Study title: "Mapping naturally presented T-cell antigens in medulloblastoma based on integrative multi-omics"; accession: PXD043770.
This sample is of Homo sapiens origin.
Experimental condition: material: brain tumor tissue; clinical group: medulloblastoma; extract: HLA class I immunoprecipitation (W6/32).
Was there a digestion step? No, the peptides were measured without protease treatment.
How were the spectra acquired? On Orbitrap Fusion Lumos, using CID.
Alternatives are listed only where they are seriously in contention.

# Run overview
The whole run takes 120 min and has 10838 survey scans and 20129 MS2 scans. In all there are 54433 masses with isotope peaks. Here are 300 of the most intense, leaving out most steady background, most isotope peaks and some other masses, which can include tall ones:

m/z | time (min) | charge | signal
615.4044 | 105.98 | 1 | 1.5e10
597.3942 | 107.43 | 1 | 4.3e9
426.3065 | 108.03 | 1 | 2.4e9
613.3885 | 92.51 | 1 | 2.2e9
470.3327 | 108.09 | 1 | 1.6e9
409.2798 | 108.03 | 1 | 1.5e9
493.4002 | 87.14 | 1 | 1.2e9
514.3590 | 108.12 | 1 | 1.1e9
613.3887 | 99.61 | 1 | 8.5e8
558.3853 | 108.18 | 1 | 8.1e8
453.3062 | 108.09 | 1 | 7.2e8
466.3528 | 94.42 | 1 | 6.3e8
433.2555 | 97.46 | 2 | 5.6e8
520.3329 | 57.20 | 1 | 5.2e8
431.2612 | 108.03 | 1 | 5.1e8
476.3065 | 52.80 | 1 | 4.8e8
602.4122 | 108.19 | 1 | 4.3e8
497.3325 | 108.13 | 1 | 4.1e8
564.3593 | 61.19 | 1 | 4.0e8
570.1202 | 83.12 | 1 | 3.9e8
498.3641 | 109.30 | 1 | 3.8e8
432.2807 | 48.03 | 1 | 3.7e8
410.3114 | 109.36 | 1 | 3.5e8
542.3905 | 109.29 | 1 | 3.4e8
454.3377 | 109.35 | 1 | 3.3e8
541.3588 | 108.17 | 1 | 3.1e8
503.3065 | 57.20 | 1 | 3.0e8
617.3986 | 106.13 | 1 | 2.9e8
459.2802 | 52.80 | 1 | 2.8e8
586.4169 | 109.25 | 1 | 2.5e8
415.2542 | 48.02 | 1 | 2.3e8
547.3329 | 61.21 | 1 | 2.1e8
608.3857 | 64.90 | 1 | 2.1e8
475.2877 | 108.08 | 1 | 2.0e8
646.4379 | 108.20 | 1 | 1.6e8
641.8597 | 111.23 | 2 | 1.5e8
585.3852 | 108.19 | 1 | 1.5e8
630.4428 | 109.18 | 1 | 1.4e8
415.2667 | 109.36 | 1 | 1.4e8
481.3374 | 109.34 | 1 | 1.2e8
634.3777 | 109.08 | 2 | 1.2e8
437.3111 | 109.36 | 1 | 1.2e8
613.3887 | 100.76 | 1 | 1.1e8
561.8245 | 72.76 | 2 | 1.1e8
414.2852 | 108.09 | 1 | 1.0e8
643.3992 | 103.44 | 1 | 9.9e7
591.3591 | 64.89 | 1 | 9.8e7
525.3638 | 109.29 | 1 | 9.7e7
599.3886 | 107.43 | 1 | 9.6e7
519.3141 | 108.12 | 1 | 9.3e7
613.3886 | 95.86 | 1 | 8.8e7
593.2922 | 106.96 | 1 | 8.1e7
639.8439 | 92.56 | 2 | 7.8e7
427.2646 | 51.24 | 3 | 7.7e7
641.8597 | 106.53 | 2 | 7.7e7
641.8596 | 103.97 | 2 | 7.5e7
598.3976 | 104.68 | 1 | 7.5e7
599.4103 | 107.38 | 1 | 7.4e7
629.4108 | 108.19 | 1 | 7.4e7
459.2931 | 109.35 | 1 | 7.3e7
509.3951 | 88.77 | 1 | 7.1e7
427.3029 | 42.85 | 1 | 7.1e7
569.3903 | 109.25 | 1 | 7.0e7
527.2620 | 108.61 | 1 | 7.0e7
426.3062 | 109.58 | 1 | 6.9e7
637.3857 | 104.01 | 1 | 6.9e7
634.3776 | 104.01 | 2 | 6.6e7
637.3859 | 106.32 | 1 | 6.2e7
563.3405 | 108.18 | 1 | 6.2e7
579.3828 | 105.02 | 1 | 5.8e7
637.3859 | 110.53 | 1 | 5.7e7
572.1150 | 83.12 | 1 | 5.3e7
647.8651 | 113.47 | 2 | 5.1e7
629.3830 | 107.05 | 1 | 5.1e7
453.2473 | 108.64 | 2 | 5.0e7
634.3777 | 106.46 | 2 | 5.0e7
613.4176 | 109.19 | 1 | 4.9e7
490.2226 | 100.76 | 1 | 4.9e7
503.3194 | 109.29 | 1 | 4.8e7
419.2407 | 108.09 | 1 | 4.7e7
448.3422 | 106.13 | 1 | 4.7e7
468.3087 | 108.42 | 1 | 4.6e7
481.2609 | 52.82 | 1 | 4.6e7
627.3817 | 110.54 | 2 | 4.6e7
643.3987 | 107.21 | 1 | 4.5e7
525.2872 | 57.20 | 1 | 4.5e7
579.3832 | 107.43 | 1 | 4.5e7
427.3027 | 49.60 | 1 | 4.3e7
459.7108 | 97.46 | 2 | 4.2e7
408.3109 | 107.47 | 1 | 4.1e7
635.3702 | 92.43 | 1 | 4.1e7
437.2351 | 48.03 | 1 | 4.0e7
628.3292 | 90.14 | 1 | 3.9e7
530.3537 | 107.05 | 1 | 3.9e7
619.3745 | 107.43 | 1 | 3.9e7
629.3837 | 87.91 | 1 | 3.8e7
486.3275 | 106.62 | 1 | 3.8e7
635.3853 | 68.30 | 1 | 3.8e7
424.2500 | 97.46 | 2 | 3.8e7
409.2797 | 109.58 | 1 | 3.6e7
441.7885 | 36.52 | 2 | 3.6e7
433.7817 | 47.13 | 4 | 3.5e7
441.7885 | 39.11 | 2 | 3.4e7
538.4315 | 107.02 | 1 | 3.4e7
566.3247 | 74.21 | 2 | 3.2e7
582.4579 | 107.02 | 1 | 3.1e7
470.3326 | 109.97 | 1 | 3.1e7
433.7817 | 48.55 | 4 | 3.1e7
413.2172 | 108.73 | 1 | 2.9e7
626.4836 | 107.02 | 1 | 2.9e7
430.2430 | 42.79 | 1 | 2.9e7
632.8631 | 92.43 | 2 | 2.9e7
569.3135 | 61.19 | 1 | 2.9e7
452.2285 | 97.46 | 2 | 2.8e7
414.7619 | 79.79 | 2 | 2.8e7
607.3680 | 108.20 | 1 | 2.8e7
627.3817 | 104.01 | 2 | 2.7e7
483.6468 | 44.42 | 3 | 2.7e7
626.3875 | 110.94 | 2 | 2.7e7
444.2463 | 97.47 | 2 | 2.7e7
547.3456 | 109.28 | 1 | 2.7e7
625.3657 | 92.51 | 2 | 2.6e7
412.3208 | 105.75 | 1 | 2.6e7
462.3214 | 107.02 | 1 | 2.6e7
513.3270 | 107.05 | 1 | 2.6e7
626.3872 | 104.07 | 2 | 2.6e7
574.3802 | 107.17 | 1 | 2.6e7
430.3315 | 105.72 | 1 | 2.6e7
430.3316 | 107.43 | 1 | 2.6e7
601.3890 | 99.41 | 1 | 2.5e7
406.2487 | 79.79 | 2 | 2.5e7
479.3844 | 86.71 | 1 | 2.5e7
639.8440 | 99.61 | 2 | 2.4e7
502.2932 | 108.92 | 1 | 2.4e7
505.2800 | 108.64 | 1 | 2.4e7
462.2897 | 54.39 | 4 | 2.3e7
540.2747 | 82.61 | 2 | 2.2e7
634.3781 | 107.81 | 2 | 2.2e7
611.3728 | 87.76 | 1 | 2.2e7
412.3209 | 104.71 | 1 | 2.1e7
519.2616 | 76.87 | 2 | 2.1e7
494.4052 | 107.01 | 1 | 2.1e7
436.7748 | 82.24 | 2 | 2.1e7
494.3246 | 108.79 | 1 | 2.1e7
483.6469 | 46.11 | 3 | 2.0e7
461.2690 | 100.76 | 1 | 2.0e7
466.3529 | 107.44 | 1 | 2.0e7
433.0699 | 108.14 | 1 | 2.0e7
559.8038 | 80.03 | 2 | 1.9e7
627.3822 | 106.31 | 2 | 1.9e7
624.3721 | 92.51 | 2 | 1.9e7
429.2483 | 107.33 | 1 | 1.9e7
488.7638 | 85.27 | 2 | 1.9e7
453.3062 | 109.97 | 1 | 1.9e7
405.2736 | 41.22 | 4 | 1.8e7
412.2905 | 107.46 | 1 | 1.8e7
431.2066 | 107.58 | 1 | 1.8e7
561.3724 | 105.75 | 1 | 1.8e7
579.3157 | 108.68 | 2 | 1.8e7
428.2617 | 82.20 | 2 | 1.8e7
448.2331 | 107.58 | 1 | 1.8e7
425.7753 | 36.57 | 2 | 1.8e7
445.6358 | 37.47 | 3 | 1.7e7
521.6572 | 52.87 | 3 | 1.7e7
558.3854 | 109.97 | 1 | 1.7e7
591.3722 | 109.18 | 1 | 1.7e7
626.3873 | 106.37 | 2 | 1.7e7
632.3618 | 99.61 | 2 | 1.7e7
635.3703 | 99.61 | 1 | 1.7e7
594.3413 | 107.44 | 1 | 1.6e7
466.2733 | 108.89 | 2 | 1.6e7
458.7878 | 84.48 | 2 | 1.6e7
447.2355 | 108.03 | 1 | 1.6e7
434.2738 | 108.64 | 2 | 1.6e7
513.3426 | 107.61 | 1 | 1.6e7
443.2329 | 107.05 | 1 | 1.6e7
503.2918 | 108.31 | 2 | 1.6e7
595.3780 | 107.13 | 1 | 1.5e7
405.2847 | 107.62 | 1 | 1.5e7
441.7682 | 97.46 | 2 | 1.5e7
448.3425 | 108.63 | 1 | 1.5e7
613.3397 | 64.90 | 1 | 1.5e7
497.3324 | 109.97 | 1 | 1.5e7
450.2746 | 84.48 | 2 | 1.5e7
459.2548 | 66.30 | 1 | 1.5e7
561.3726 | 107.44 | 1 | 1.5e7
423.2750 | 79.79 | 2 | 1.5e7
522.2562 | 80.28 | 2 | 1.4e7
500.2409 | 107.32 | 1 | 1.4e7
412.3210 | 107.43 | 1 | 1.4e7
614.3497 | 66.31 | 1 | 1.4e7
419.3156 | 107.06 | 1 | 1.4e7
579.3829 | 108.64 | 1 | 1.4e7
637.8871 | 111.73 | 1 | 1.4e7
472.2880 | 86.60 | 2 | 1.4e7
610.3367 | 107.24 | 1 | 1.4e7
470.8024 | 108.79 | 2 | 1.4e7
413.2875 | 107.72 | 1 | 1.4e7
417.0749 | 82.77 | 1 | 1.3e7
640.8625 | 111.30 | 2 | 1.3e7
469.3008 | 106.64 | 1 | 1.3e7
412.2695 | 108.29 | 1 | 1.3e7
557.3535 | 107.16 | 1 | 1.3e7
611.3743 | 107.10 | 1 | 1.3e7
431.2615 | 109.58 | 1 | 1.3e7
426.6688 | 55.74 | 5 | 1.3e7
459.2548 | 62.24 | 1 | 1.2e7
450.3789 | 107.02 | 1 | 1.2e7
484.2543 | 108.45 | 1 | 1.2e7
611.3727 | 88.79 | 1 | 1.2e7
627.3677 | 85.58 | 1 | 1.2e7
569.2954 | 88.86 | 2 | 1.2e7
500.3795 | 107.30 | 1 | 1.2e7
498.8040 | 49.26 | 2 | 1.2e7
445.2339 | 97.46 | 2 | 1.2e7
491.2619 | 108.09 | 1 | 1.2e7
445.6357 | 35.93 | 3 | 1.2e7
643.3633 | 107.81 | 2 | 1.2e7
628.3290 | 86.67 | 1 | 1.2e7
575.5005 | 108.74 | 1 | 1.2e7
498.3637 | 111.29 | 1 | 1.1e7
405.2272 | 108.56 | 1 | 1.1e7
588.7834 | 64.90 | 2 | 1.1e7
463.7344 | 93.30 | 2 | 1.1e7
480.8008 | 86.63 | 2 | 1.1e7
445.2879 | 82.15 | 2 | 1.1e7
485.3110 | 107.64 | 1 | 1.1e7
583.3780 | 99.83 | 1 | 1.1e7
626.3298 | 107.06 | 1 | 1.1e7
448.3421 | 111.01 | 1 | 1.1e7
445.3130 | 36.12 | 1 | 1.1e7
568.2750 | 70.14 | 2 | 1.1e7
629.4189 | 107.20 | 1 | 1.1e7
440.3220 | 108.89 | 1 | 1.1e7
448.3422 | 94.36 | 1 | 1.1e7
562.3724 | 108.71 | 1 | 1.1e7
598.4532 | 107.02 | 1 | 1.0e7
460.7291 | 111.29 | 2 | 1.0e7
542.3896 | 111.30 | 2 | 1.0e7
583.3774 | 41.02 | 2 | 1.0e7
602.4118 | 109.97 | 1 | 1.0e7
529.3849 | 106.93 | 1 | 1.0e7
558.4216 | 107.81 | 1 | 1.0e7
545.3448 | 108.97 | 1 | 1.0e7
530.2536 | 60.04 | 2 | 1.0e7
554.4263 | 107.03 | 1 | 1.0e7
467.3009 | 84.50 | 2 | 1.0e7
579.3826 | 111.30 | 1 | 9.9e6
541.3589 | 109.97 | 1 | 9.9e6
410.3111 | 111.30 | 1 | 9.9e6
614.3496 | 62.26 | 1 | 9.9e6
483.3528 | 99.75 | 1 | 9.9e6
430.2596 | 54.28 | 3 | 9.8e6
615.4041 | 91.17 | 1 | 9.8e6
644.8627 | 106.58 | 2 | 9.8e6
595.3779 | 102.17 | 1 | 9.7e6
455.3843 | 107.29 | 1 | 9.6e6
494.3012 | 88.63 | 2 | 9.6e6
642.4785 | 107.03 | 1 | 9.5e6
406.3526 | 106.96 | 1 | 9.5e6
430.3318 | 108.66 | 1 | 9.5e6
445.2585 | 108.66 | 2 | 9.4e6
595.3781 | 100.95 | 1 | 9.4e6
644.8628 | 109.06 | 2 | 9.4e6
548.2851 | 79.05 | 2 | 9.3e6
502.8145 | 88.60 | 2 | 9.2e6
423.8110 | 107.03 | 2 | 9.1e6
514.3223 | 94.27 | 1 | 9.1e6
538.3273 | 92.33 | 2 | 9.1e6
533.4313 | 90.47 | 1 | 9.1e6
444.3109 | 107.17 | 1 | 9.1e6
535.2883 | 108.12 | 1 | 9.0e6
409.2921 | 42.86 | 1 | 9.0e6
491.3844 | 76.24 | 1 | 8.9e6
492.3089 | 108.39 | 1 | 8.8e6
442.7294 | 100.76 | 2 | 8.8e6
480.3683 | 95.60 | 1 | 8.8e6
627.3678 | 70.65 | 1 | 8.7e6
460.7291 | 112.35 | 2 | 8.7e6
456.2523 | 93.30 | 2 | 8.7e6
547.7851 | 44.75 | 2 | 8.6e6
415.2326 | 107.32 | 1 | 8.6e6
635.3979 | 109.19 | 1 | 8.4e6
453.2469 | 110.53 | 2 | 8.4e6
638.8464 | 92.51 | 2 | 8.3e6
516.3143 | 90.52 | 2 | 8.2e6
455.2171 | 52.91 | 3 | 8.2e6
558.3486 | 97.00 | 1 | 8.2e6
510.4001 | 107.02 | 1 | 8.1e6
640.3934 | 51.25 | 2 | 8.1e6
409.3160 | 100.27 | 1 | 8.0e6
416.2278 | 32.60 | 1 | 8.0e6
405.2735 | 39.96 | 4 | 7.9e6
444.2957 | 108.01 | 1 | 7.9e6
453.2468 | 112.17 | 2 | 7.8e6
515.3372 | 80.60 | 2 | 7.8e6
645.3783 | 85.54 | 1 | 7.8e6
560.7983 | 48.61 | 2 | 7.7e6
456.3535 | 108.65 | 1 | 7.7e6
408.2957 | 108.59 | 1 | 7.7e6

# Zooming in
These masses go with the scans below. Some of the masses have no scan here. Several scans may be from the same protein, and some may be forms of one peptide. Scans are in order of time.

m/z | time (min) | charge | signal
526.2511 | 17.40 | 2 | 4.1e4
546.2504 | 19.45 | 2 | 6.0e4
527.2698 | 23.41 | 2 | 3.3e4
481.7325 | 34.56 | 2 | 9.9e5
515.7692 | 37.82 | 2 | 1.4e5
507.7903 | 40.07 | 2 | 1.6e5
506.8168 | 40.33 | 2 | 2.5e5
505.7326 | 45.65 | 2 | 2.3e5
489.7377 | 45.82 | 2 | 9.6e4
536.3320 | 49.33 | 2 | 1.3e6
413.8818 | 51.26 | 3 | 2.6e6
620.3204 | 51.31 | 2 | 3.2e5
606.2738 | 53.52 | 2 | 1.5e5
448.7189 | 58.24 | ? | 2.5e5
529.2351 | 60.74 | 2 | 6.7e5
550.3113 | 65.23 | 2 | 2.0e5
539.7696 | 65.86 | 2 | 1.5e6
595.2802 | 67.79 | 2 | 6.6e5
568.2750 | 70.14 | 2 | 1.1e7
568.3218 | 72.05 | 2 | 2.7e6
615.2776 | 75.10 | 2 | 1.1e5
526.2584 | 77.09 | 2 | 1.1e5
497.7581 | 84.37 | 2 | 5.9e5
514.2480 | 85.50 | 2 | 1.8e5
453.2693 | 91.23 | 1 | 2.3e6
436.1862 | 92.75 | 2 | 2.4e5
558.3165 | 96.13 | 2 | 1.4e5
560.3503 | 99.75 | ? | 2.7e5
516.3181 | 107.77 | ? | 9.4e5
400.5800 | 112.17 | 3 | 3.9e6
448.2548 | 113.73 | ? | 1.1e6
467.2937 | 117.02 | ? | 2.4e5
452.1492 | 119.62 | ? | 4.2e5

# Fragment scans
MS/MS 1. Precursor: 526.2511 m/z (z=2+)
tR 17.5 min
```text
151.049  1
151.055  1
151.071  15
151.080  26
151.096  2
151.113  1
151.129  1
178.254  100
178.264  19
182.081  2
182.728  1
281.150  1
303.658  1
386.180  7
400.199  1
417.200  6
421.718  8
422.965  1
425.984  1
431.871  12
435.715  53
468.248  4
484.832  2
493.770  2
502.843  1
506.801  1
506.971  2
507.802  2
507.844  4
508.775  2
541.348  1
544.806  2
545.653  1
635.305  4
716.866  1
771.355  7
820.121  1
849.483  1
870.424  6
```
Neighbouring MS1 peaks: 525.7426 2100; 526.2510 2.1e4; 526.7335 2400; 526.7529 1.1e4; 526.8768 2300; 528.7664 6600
Top hit: AHAHPQEVY (probable)
Peak assignments:
182.081	y1
281.150	y2
386.180	b7++
417.200	b4
435.715	b8++
635.305	y5
771.355	b7
870.424	b8

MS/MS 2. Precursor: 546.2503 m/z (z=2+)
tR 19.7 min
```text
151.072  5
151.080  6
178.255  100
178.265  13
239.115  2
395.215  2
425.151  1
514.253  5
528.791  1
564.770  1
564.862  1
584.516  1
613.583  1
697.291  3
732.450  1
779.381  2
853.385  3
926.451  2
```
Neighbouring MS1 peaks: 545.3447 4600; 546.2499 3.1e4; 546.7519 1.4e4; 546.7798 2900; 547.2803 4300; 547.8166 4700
Top hit: THRPTGEFM(+15.99) (probable)
Peak assignments:
239.115	b2
395.215	b3
514.253	precursor-CH4SO++
697.291	y6
779.381	b7
853.385	y7
926.451	b8

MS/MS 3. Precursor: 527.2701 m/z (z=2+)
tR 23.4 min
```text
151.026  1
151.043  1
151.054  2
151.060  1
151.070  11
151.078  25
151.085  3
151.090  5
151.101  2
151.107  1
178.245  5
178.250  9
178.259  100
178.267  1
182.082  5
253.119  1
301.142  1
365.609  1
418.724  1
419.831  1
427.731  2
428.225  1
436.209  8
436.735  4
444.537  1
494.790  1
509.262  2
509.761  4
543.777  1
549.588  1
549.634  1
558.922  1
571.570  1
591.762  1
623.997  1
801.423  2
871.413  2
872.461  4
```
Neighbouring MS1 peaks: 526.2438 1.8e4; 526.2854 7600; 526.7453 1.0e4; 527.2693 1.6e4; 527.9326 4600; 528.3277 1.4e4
Top hit: unassigned

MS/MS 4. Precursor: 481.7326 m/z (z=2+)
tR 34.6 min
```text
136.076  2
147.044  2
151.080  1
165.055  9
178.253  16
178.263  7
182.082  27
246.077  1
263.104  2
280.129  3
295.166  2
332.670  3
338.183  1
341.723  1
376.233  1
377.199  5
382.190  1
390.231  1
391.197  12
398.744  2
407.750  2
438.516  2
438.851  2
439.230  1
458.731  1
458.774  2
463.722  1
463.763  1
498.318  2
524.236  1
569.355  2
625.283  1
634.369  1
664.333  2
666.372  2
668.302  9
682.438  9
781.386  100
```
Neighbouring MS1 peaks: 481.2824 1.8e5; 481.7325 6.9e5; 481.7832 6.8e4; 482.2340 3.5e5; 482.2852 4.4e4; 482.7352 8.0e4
Top hit: SHITGGDIY (confident)
Peak assignments:
136.076	immonium Y
182.082	y1
295.166	y2
338.183	b3
382.190	b8-H2O++
391.197	b8++
439.230	b4
524.236	y5
625.283	y6
668.302	b7
781.386	b8

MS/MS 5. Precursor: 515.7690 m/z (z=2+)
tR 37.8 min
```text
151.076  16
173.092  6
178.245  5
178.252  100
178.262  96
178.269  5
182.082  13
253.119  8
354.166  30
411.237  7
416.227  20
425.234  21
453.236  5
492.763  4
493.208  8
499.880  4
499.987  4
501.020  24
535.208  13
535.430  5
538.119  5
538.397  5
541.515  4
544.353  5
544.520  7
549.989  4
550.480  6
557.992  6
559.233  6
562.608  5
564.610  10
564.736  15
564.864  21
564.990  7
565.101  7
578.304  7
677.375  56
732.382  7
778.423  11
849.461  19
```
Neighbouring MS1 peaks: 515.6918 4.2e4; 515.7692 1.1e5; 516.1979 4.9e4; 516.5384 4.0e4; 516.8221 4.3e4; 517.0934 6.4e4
Top hit: QHQLAVTAY (confident)
Peak assignments:
182.082	y1
253.119	y2
354.166	y3
416.227	b8-H2O++
425.234	b8++
453.236	y4
578.304	b5
677.375	b6
778.423	b7
849.461	b8

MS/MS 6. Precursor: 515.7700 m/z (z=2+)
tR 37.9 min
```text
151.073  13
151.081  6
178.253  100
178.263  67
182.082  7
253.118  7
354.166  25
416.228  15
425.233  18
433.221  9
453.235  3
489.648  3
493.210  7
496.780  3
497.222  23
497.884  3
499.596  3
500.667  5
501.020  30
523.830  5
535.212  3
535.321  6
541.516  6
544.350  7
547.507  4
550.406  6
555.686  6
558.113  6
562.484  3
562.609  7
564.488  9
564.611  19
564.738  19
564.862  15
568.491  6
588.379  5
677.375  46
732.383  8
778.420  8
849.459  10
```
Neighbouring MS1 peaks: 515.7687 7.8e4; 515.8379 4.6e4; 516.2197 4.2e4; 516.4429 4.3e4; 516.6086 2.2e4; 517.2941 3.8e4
The same precursor as scan 5 and at about the same time. The peaks in common include that scan's b6, b7, b8, b8++, y1, y2, y3 and y4.
Top hit: QHQLAVTAY (confident)
Peak assignments:
182.082	y1
253.118	y2
354.166	y3
416.228	b8-H2O++
425.233	b8++
453.235	y4
677.375	b6
778.420	b7
849.459	b8

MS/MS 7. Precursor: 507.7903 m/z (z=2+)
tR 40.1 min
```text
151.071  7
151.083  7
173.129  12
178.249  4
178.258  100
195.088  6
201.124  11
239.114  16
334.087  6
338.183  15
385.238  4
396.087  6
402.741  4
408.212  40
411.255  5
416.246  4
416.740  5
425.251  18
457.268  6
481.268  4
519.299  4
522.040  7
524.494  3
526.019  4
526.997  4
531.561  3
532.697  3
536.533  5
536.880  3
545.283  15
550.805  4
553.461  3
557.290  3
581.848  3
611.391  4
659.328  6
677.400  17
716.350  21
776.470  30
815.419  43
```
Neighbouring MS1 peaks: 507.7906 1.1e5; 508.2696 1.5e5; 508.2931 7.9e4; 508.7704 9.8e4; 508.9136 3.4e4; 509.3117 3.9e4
Top hit: THVGKVNIF (confident)
Peak assignments:
239.114	b2
338.183	b3
416.246	b8-H2O++
416.740	b8-NH3++
425.251	b8++
457.268	y8++
677.400	y6
776.470	y7

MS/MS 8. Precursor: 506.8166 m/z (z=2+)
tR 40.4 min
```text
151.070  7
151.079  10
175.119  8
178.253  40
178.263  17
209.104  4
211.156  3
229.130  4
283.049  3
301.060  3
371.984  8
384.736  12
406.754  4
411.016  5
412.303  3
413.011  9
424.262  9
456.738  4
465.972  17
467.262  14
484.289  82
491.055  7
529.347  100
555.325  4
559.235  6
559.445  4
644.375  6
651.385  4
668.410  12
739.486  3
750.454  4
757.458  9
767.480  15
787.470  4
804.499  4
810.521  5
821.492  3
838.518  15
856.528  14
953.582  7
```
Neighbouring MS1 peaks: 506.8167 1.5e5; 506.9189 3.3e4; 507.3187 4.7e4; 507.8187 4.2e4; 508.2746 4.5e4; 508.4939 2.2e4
Top hit: RVLDALVAR (confident)
Peak assignments:
175.119	y1
229.130	y2-NH3
467.262	b4-NH3
484.289	b4
529.347	y5
555.325	b5
644.375	y6
651.385	b6-NH3
668.410	b6
739.486	a7
750.454	b7-NH3
757.458	y7
767.480	b7
810.521	a8
821.492	b8-NH3
838.518	b8
856.528	y8

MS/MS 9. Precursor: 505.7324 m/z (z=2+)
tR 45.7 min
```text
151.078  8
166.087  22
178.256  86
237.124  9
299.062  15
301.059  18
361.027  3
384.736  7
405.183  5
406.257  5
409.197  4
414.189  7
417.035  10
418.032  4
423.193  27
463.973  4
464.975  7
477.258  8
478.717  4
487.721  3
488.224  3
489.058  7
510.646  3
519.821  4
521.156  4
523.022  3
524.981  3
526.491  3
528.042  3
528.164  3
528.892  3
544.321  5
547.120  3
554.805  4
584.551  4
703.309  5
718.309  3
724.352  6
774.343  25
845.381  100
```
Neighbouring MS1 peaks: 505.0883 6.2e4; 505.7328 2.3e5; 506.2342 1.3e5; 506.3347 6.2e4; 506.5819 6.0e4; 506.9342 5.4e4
Top hit: DHVSTYAAF (likely)
Peak assignments:
166.087	y1
237.124	y2
414.189	b8-H2O++
423.193	b8++
703.309	b6
774.343	b7
845.381	b8

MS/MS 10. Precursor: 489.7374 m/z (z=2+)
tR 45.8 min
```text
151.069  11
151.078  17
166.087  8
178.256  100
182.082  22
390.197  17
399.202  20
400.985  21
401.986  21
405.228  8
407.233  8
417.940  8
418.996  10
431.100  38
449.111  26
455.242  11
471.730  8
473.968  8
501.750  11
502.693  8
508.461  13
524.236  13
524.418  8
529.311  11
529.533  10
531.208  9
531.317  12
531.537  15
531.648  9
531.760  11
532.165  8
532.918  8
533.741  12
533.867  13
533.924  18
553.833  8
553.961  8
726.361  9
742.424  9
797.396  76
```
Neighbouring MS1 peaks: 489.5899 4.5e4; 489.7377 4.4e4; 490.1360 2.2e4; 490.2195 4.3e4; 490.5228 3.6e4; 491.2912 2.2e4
Top hit: GHIFPSSAY (probable)
Peak assignments:
182.082	y1
390.197	b8-H2O++
399.202	b8++
455.242	b4
524.236	y5
726.361	b7
797.396	b8

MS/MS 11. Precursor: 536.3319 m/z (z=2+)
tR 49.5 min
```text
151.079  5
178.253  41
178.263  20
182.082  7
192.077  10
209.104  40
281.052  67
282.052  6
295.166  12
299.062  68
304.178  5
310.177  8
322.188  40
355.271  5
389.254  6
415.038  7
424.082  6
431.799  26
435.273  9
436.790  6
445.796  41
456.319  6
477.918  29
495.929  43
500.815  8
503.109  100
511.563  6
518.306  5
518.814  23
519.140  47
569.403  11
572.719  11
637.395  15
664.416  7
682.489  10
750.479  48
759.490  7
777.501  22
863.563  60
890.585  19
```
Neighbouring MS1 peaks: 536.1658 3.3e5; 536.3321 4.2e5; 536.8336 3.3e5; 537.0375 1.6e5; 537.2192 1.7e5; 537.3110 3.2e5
Top hit: AHILTKILY (confident)
Peak assignments:
182.082	y1
209.104	b2
295.166	y2
304.178	b3-H2O
322.188	b3
355.271	KIL internal
389.254	b7++
435.273	b4
436.790	b8-H2O++
445.796	b8++
456.319	ILTK internal
500.815	y8++
518.306	b5-H2O
637.395	y5
664.416	b6
750.479	y6
759.490	b7-H2O
777.501	b7
863.563	y7
890.585	b8

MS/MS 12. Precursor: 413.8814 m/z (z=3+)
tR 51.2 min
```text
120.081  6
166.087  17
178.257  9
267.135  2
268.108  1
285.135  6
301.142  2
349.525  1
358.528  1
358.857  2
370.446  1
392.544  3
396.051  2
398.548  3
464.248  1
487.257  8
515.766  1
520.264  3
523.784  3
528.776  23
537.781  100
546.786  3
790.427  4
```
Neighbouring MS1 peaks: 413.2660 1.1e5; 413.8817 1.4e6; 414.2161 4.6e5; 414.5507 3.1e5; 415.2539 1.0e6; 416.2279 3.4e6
Top hit: FHKFHYLTF (confident)
Peak assignments:
120.081	immonium F
166.087	y1
267.135	y2
285.135	b2
487.257	b7++
528.776	b8-H2O++
537.781	b8++
546.786	y8++

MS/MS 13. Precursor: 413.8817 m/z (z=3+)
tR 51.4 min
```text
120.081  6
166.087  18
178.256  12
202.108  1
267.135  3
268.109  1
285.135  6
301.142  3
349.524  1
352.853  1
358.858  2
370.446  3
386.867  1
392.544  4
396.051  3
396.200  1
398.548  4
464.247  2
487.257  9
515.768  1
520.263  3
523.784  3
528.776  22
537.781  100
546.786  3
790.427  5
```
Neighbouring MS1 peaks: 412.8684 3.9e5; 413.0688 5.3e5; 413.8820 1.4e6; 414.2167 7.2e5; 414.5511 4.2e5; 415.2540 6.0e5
Same precursor as scan 12 and at about the same time. Recurring here: that scan's b2, b7++, b8++, y1, y2 and y8++.
Top hit: FHKFHYLTF (confident)
Peak assignments:
120.081	immonium F
166.087	y1
267.135	y2
285.135	b2
396.200	b3-NH3
487.257	b7++
528.776	b8-H2O++
537.781	b8++
546.786	y8++

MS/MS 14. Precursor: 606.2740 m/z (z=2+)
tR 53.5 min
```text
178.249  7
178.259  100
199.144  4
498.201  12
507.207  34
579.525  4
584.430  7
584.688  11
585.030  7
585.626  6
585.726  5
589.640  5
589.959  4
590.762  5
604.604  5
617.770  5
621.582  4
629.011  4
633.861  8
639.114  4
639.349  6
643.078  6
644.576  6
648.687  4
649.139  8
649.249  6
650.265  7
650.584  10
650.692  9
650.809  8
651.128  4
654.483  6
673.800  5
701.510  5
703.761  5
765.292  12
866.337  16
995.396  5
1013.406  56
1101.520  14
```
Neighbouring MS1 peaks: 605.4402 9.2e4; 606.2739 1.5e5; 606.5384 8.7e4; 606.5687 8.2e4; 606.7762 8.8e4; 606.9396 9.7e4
Top hit: VVFTDEM(+15.99)AHF (probable)
Peak assignments:
199.144	b2
498.201	y8-H2O++
507.207	y8++
650.265	y5
765.292	y6
866.337	y7
995.396	y8-H2O
1013.406	y8

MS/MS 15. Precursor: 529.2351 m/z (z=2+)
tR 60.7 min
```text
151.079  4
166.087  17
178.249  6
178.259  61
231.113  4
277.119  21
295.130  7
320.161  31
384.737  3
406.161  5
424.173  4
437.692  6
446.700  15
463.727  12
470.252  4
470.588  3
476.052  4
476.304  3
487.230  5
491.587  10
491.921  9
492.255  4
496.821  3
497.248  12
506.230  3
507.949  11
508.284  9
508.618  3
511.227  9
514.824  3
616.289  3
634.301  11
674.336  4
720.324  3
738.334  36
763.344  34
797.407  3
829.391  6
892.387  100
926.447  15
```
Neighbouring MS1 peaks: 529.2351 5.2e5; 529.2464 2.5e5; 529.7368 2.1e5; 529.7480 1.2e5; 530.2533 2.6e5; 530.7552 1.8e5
Top hit: THFTFEEF (confident)
Peak assignments:
166.087	y1
277.119	y2-H2O
295.130	y2
406.161	y3-H2O
424.173	y3
437.692	b7-H2O++
446.700	b7++
487.230	b4
616.289	b5-H2O
634.301	b5
763.344	b6
892.387	b7
Another precursor seems to contribute: MPKFSM(+15.99)PGF [z=2] - y3 320.161, b6 738.334, y7 829.391, y8 926.447

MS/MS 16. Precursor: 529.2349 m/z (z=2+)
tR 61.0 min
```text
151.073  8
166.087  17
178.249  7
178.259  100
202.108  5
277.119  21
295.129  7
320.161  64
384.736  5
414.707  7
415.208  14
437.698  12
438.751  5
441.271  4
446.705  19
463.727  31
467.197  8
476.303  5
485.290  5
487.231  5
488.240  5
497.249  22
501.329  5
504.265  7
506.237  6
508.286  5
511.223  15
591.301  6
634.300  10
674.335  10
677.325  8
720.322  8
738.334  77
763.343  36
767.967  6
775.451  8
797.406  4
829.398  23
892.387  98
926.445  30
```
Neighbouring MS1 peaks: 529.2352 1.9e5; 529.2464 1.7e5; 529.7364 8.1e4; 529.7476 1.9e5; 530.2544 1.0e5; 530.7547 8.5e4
The same precursor as scan 15 and at about the same time. Recurring here: that scan's b4, b5, b6, b7, y1 and y2.
Top hit: THFTFEEF (confident)
Peak assignments:
166.087	y1
277.119	y2-H2O
295.129	y2
487.231	b4
634.300	b5
763.343	b6
892.387	b7
Another precursor seems to contribute: MPKFSM(+15.99)PGF [z=2] - y3 320.161, y4 467.197, b4 504.265, b5 591.301, b6 738.334, y7 829.398, y8 926.445

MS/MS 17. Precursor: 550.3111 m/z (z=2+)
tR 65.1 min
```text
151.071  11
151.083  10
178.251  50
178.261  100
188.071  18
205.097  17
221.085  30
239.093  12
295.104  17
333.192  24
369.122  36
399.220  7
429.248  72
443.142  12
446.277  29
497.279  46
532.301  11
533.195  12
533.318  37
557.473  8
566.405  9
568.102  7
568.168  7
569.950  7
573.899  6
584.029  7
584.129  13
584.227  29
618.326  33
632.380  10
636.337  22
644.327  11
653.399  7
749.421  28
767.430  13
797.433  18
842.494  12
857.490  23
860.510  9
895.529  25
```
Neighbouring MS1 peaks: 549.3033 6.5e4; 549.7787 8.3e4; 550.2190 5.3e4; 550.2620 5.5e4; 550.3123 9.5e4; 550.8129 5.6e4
Top hit: ELPQSVLKW (confident)
Peak assignments:
205.097	y1
333.192	y2
429.248	y7++
446.277	y3
632.380	y5
636.337	b6-H2O
653.399	PQSVLK internal
749.421	b7-H2O
767.430	b7
857.490	y7
895.529	b8

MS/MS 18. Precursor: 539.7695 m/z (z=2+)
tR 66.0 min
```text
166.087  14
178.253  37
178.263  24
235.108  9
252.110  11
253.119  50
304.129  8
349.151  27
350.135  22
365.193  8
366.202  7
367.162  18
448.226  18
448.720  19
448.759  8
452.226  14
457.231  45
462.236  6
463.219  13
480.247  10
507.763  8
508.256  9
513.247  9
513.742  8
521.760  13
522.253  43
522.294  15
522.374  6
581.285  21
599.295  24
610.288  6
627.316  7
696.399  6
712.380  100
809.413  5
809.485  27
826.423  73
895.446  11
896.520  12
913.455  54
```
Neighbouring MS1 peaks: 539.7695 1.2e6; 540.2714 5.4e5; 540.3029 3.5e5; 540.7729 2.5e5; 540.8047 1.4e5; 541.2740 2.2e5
Top hit: NHLSFLNSF (confident)
Peak assignments:
166.087	y1
235.108	y2-H2O
252.110	b2
253.119	y2
349.151	y3-H2O
350.135	y3-NH3
365.193	b3
367.162	y3
448.226	b8-H2O++
448.720	b8-NH3++
452.226	b4
457.231	b8++
462.236	y4-H2O
463.219	y4-NH3
480.247	y4
581.285	b5-H2O
599.295	b5
610.288	y5-NH3
627.316	y5
712.380	b6
826.423	b7
895.446	b8-H2O
913.455	b8

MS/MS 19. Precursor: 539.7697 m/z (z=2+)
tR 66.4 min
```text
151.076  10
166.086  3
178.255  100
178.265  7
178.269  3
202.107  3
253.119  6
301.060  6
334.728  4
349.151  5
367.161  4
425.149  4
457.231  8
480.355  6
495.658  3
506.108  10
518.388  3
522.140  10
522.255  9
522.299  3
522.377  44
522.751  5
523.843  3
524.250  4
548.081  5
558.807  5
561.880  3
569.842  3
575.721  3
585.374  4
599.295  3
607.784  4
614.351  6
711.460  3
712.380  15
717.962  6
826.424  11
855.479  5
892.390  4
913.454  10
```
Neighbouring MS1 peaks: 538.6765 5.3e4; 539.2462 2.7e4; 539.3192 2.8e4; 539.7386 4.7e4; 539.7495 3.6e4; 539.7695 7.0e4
The same precursor as scan 18 and at about the same time. The peaks in common include that scan's b5, b6, b7, b8, b8++, y1, y2 and y3.
Top hit: NHLSFLNSF (confident)
Peak assignments:
166.086	y1
253.119	y2
349.151	y3-H2O
367.161	y3
457.231	b8++
599.295	b5
712.380	b6
826.424	b7
913.454	b8

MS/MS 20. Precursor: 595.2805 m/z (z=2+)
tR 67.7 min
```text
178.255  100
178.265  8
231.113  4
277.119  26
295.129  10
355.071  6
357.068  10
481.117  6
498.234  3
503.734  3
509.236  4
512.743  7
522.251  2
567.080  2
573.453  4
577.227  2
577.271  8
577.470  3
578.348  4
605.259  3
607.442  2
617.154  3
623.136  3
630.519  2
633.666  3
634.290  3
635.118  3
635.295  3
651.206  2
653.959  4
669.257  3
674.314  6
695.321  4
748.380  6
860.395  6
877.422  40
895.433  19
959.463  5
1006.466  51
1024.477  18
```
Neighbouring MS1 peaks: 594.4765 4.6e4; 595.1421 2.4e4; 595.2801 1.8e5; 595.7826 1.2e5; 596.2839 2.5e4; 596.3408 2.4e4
Top hit: ETVWHLEEF (confident)
Peak assignments:
277.119	y2-H2O
295.129	y2
498.234	b4-H2O
503.734	b8-H2O++
509.236	HLEE internal
512.743	b8++
635.295	b5-H2O
674.314	y5
748.380	b6-H2O
860.395	y6
877.422	b7-H2O
895.433	b7
959.463	y7
1006.466	b8-H2O
1024.477	b8

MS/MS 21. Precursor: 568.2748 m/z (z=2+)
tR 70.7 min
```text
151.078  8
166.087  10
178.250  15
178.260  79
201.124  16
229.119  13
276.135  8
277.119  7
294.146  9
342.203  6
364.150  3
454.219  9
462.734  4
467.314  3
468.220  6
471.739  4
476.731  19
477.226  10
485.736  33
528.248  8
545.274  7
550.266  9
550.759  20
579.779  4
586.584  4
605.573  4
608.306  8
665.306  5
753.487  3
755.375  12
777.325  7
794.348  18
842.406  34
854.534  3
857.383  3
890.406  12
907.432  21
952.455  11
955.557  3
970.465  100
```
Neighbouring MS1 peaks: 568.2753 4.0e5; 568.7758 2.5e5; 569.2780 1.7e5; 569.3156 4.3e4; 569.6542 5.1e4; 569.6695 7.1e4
Top hit: DLIEHFSQF (confident)
Peak assignments:
166.087	y1
201.124	a2
229.119	b2
276.135	y2-H2O
277.119	y2-NH3
294.146	y2
342.203	b3
364.150	y3-NH3
454.219	y7++
476.731	b8-H2O++
477.226	b8-NH3++
485.736	b8++
528.248	y4
608.306	b5
665.306	y5
755.375	b6
777.325	y6-NH3
794.348	y6
842.406	b7
890.406	y7-NH3
907.432	y7
952.455	b8-H2O
970.465	b8

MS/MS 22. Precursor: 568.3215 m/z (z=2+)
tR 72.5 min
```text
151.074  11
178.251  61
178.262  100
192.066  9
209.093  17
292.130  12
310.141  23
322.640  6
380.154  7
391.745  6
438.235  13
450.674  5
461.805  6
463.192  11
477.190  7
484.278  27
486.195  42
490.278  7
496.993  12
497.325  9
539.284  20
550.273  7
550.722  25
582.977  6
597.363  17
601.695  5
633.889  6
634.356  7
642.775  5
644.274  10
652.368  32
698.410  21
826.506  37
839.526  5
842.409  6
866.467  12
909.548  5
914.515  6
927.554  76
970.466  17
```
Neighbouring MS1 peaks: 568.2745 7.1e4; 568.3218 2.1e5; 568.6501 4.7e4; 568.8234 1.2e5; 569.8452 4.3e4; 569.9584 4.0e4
Top hit: unknown

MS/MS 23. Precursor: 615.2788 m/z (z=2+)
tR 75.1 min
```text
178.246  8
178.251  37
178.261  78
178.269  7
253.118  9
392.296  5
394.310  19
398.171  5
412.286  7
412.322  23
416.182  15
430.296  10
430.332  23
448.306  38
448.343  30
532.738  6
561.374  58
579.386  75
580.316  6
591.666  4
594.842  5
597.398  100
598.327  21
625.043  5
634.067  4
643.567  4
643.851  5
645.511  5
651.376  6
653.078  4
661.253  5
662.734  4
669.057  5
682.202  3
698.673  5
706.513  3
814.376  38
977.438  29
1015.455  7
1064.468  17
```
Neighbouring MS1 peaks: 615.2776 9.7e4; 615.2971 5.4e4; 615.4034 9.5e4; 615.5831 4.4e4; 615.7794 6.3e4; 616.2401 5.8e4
Top hit: DVSDHLFYSF (probable)
Peak assignments:
253.118	y2
398.171	y3-H2O
416.182	y3
532.738	b9++
814.376	b7
977.438	b8
1015.455	y8
1064.468	b9

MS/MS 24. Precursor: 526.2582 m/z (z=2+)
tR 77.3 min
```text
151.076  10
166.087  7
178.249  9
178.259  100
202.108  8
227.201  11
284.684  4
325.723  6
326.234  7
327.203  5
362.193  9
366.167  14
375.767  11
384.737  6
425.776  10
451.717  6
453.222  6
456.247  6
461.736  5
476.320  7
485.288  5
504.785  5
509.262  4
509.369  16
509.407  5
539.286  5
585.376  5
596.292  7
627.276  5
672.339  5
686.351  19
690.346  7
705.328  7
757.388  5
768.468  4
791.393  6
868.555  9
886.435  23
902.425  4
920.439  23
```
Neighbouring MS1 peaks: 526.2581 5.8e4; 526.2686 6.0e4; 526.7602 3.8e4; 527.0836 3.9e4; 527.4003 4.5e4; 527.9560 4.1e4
Top hit: EVPVNFAEF (confident)
Peak assignments:
166.087	y1
366.167	y3
539.286	b5
627.276	y5
686.351	b6
757.388	b7
886.435	b8
Another precursor seems to contribute: NVIESFTEL [z=2] - b3 327.203, y3 362.193, b4 456.247, y4 509.262, y5 596.292, b6 690.346, b7 791.393, b8 920.439

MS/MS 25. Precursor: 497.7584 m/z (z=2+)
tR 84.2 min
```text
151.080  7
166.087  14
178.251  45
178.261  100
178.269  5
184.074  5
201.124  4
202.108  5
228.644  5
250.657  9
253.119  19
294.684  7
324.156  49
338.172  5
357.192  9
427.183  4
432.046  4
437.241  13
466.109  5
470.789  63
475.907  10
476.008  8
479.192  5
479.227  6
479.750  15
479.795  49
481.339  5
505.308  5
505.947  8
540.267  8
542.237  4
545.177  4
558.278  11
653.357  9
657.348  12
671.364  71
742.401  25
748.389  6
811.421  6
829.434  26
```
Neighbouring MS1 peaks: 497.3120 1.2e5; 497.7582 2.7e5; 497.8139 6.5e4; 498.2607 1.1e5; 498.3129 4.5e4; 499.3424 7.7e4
Top hit: EVTDLLASF (confident)
Peak assignments:
166.087	y1
201.124	a2
253.119	y2
324.156	y3
427.183	b4-H2O
437.241	y4
540.267	b5-H2O
558.278	b5
653.357	b6-H2O
671.364	b6
742.401	b7
748.389	y7-H2O
811.421	b8-H2O
829.434	b8

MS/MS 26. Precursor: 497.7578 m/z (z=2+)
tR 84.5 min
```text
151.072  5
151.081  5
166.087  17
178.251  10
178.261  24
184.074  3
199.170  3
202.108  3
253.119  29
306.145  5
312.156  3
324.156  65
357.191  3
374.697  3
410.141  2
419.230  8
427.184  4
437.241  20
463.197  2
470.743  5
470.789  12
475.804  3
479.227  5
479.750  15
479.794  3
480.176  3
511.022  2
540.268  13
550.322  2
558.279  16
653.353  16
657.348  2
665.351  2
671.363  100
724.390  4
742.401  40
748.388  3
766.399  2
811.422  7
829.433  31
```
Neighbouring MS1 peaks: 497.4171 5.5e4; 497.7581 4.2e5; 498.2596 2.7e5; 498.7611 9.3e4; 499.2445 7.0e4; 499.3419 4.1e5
The same precursor as scan 25 and at about the same time. Recurring here: scan 25's b5, b6, b7, b8, y1, y2, y3 and y4.
Top hit: EVTDLLASF (confident)
Peak assignments:
166.087	y1
253.119	y2
306.145	y3-H2O
312.156	b3-H2O
324.156	y3
419.230	y4-H2O
427.184	b4-H2O
437.241	y4
540.268	b5-H2O
550.322	y5
558.279	b5
653.353	b6-H2O
665.351	y6
671.363	b6
724.390	b7-H2O
742.401	b7
748.388	y7-H2O
766.399	y7
811.422	b8-H2O
829.433	b8

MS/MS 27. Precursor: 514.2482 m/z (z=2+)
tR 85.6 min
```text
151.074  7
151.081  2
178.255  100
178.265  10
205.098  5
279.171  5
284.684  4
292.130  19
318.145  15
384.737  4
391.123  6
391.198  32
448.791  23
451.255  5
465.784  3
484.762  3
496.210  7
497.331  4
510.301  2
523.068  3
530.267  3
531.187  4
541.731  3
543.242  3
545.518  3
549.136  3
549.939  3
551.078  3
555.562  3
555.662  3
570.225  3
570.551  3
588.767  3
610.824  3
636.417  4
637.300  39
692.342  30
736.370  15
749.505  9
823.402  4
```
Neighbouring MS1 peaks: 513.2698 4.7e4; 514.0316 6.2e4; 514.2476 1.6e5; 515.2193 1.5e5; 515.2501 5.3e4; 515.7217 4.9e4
Top hit: STFPGFVSW (confident)
Peak assignments:
205.098	y1
292.130	y2
318.145	b3-H2O
391.198	y3
637.300	b6
692.342	y6
736.370	b7
823.402	b8

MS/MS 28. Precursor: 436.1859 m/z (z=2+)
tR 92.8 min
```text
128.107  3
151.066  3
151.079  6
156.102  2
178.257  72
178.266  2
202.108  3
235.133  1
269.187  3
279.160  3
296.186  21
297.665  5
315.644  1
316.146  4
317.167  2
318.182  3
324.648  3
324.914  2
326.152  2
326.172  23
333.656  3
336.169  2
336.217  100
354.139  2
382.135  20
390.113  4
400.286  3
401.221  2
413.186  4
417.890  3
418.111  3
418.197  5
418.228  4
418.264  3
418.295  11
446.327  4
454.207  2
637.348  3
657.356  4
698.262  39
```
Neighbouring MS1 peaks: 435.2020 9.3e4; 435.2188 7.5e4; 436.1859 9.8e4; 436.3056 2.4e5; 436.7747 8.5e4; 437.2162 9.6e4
Top hit: no peptide assigned

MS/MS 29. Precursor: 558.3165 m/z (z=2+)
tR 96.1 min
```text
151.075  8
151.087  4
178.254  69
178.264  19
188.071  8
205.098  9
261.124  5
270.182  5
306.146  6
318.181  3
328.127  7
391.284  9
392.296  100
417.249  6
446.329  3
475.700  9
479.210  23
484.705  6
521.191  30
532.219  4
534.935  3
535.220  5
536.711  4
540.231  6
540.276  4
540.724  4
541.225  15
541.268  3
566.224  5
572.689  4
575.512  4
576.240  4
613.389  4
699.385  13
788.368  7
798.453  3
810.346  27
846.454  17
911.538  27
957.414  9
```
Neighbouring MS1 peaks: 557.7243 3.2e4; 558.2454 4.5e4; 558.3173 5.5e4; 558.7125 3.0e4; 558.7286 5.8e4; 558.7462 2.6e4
Top hit: AVVFGPNLLW (probable)
Peak assignments:
205.098	y1
270.182	b3
318.181	y2
417.249	b4
699.385	y6
798.453	b8
846.454	y7
911.538	b9

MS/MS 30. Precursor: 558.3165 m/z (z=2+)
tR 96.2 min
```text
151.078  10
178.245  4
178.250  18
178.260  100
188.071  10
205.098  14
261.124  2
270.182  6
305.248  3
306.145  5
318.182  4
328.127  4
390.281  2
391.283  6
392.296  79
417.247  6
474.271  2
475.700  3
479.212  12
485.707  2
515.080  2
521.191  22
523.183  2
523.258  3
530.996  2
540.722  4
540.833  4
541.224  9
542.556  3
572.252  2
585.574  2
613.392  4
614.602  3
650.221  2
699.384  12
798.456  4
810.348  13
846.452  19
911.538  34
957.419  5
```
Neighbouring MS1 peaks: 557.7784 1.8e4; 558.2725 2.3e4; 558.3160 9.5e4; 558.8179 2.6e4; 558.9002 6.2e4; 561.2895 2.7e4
Same precursor as scan 29 and at about the same time. The peaks in common include scan 29's b3, b4, b8, b9, y1, y2, y6 and y7.
Top hit: AVVFGPNLLW (confident)
Peak assignments:
205.098	y1
270.182	b3
318.182	y2
417.247	b4
474.271	b5
699.384	y6
798.456	b8
846.452	y7
911.538	b9

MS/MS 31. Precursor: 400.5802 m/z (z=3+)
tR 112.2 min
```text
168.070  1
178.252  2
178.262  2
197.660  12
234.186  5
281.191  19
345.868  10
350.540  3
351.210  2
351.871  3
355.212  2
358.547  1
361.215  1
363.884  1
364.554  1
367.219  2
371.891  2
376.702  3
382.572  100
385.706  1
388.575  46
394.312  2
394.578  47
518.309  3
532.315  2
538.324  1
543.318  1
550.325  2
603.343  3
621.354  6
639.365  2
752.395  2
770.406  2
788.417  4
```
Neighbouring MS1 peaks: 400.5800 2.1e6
Top hit: no peptide assigned

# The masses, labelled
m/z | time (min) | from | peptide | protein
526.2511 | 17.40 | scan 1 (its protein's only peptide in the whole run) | AHAHPQEVY | SLC39A6 (rests on one peptide)
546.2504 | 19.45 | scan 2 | THRPTGEFM(+15.99) | HLA-DPA1
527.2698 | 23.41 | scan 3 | no label | -
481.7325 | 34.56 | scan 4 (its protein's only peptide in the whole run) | SHITGGDIY | ATP6V1A (rests on one peptide)
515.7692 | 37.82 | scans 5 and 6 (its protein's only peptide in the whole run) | QHQLAVTAY | EIF3A (rests on one peptide)
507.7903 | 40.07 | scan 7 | THVGKVNIF | SKIC8
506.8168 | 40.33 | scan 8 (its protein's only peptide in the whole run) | RVLDALVAR | TRAPPC5 (rests on one peptide)
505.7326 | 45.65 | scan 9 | DHVSTYAAF (uncertain) | HLA-DPA1, if the peptide is right
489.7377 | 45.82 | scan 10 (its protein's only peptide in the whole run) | GHIFPSSAY | BRWD3 (rests on one peptide)
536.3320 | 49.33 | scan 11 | AHILTKILY | COPG1
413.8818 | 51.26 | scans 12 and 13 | FHKFHYLTF | HLA-DPA1
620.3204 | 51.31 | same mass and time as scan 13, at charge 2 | FHKFHYLTF | HLA-DPA1
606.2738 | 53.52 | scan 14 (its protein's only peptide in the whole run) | VVFTDEM(+15.99)AHF | CAT (rests on one peptide)
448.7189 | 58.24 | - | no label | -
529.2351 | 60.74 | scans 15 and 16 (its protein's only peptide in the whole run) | THFTFEEF | ITGAX (rests on one peptide)
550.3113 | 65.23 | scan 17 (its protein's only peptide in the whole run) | ELPQSVLKW | VRK2 (rests on one peptide)
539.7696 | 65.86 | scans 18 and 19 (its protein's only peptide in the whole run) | NHLSFLNSF | TCIRG1 (rests on one peptide)
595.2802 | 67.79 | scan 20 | ETVWHLEEF | HLA-DPA1
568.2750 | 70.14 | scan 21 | DLIEHFSQF | HNRNPA0
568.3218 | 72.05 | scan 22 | no label | -
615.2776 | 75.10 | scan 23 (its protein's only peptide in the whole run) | DVSDHLFYSF | CELSR3 (rests on one peptide)
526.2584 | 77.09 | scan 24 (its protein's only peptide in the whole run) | EVPVNFAEF | HMGB3 (rests on one peptide)
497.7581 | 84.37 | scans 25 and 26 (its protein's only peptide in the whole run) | EVTDLLASF | ANKRD54 (rests on one peptide)
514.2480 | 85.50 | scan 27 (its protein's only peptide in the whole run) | STFPGFVSW | CASP9 (rests on one peptide)
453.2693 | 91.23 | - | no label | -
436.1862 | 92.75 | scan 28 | no label | -
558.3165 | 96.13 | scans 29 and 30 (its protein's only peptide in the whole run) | AVVFGPNLLW | ARHGAP1 (rests on one peptide)
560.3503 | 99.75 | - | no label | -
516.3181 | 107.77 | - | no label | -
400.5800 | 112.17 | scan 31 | no label | -
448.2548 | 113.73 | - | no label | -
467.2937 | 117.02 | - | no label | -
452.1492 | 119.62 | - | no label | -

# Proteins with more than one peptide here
- Scans 2, 12, 13 and 20: 3 peptides of HLA class II histocompatibility antigen, DP alpha 1 chain (HLA-DPA1, P20036). These scans cover residues 46-54, 71-79 and 176-184 of its 260 residues. Scan 9 may belong here too.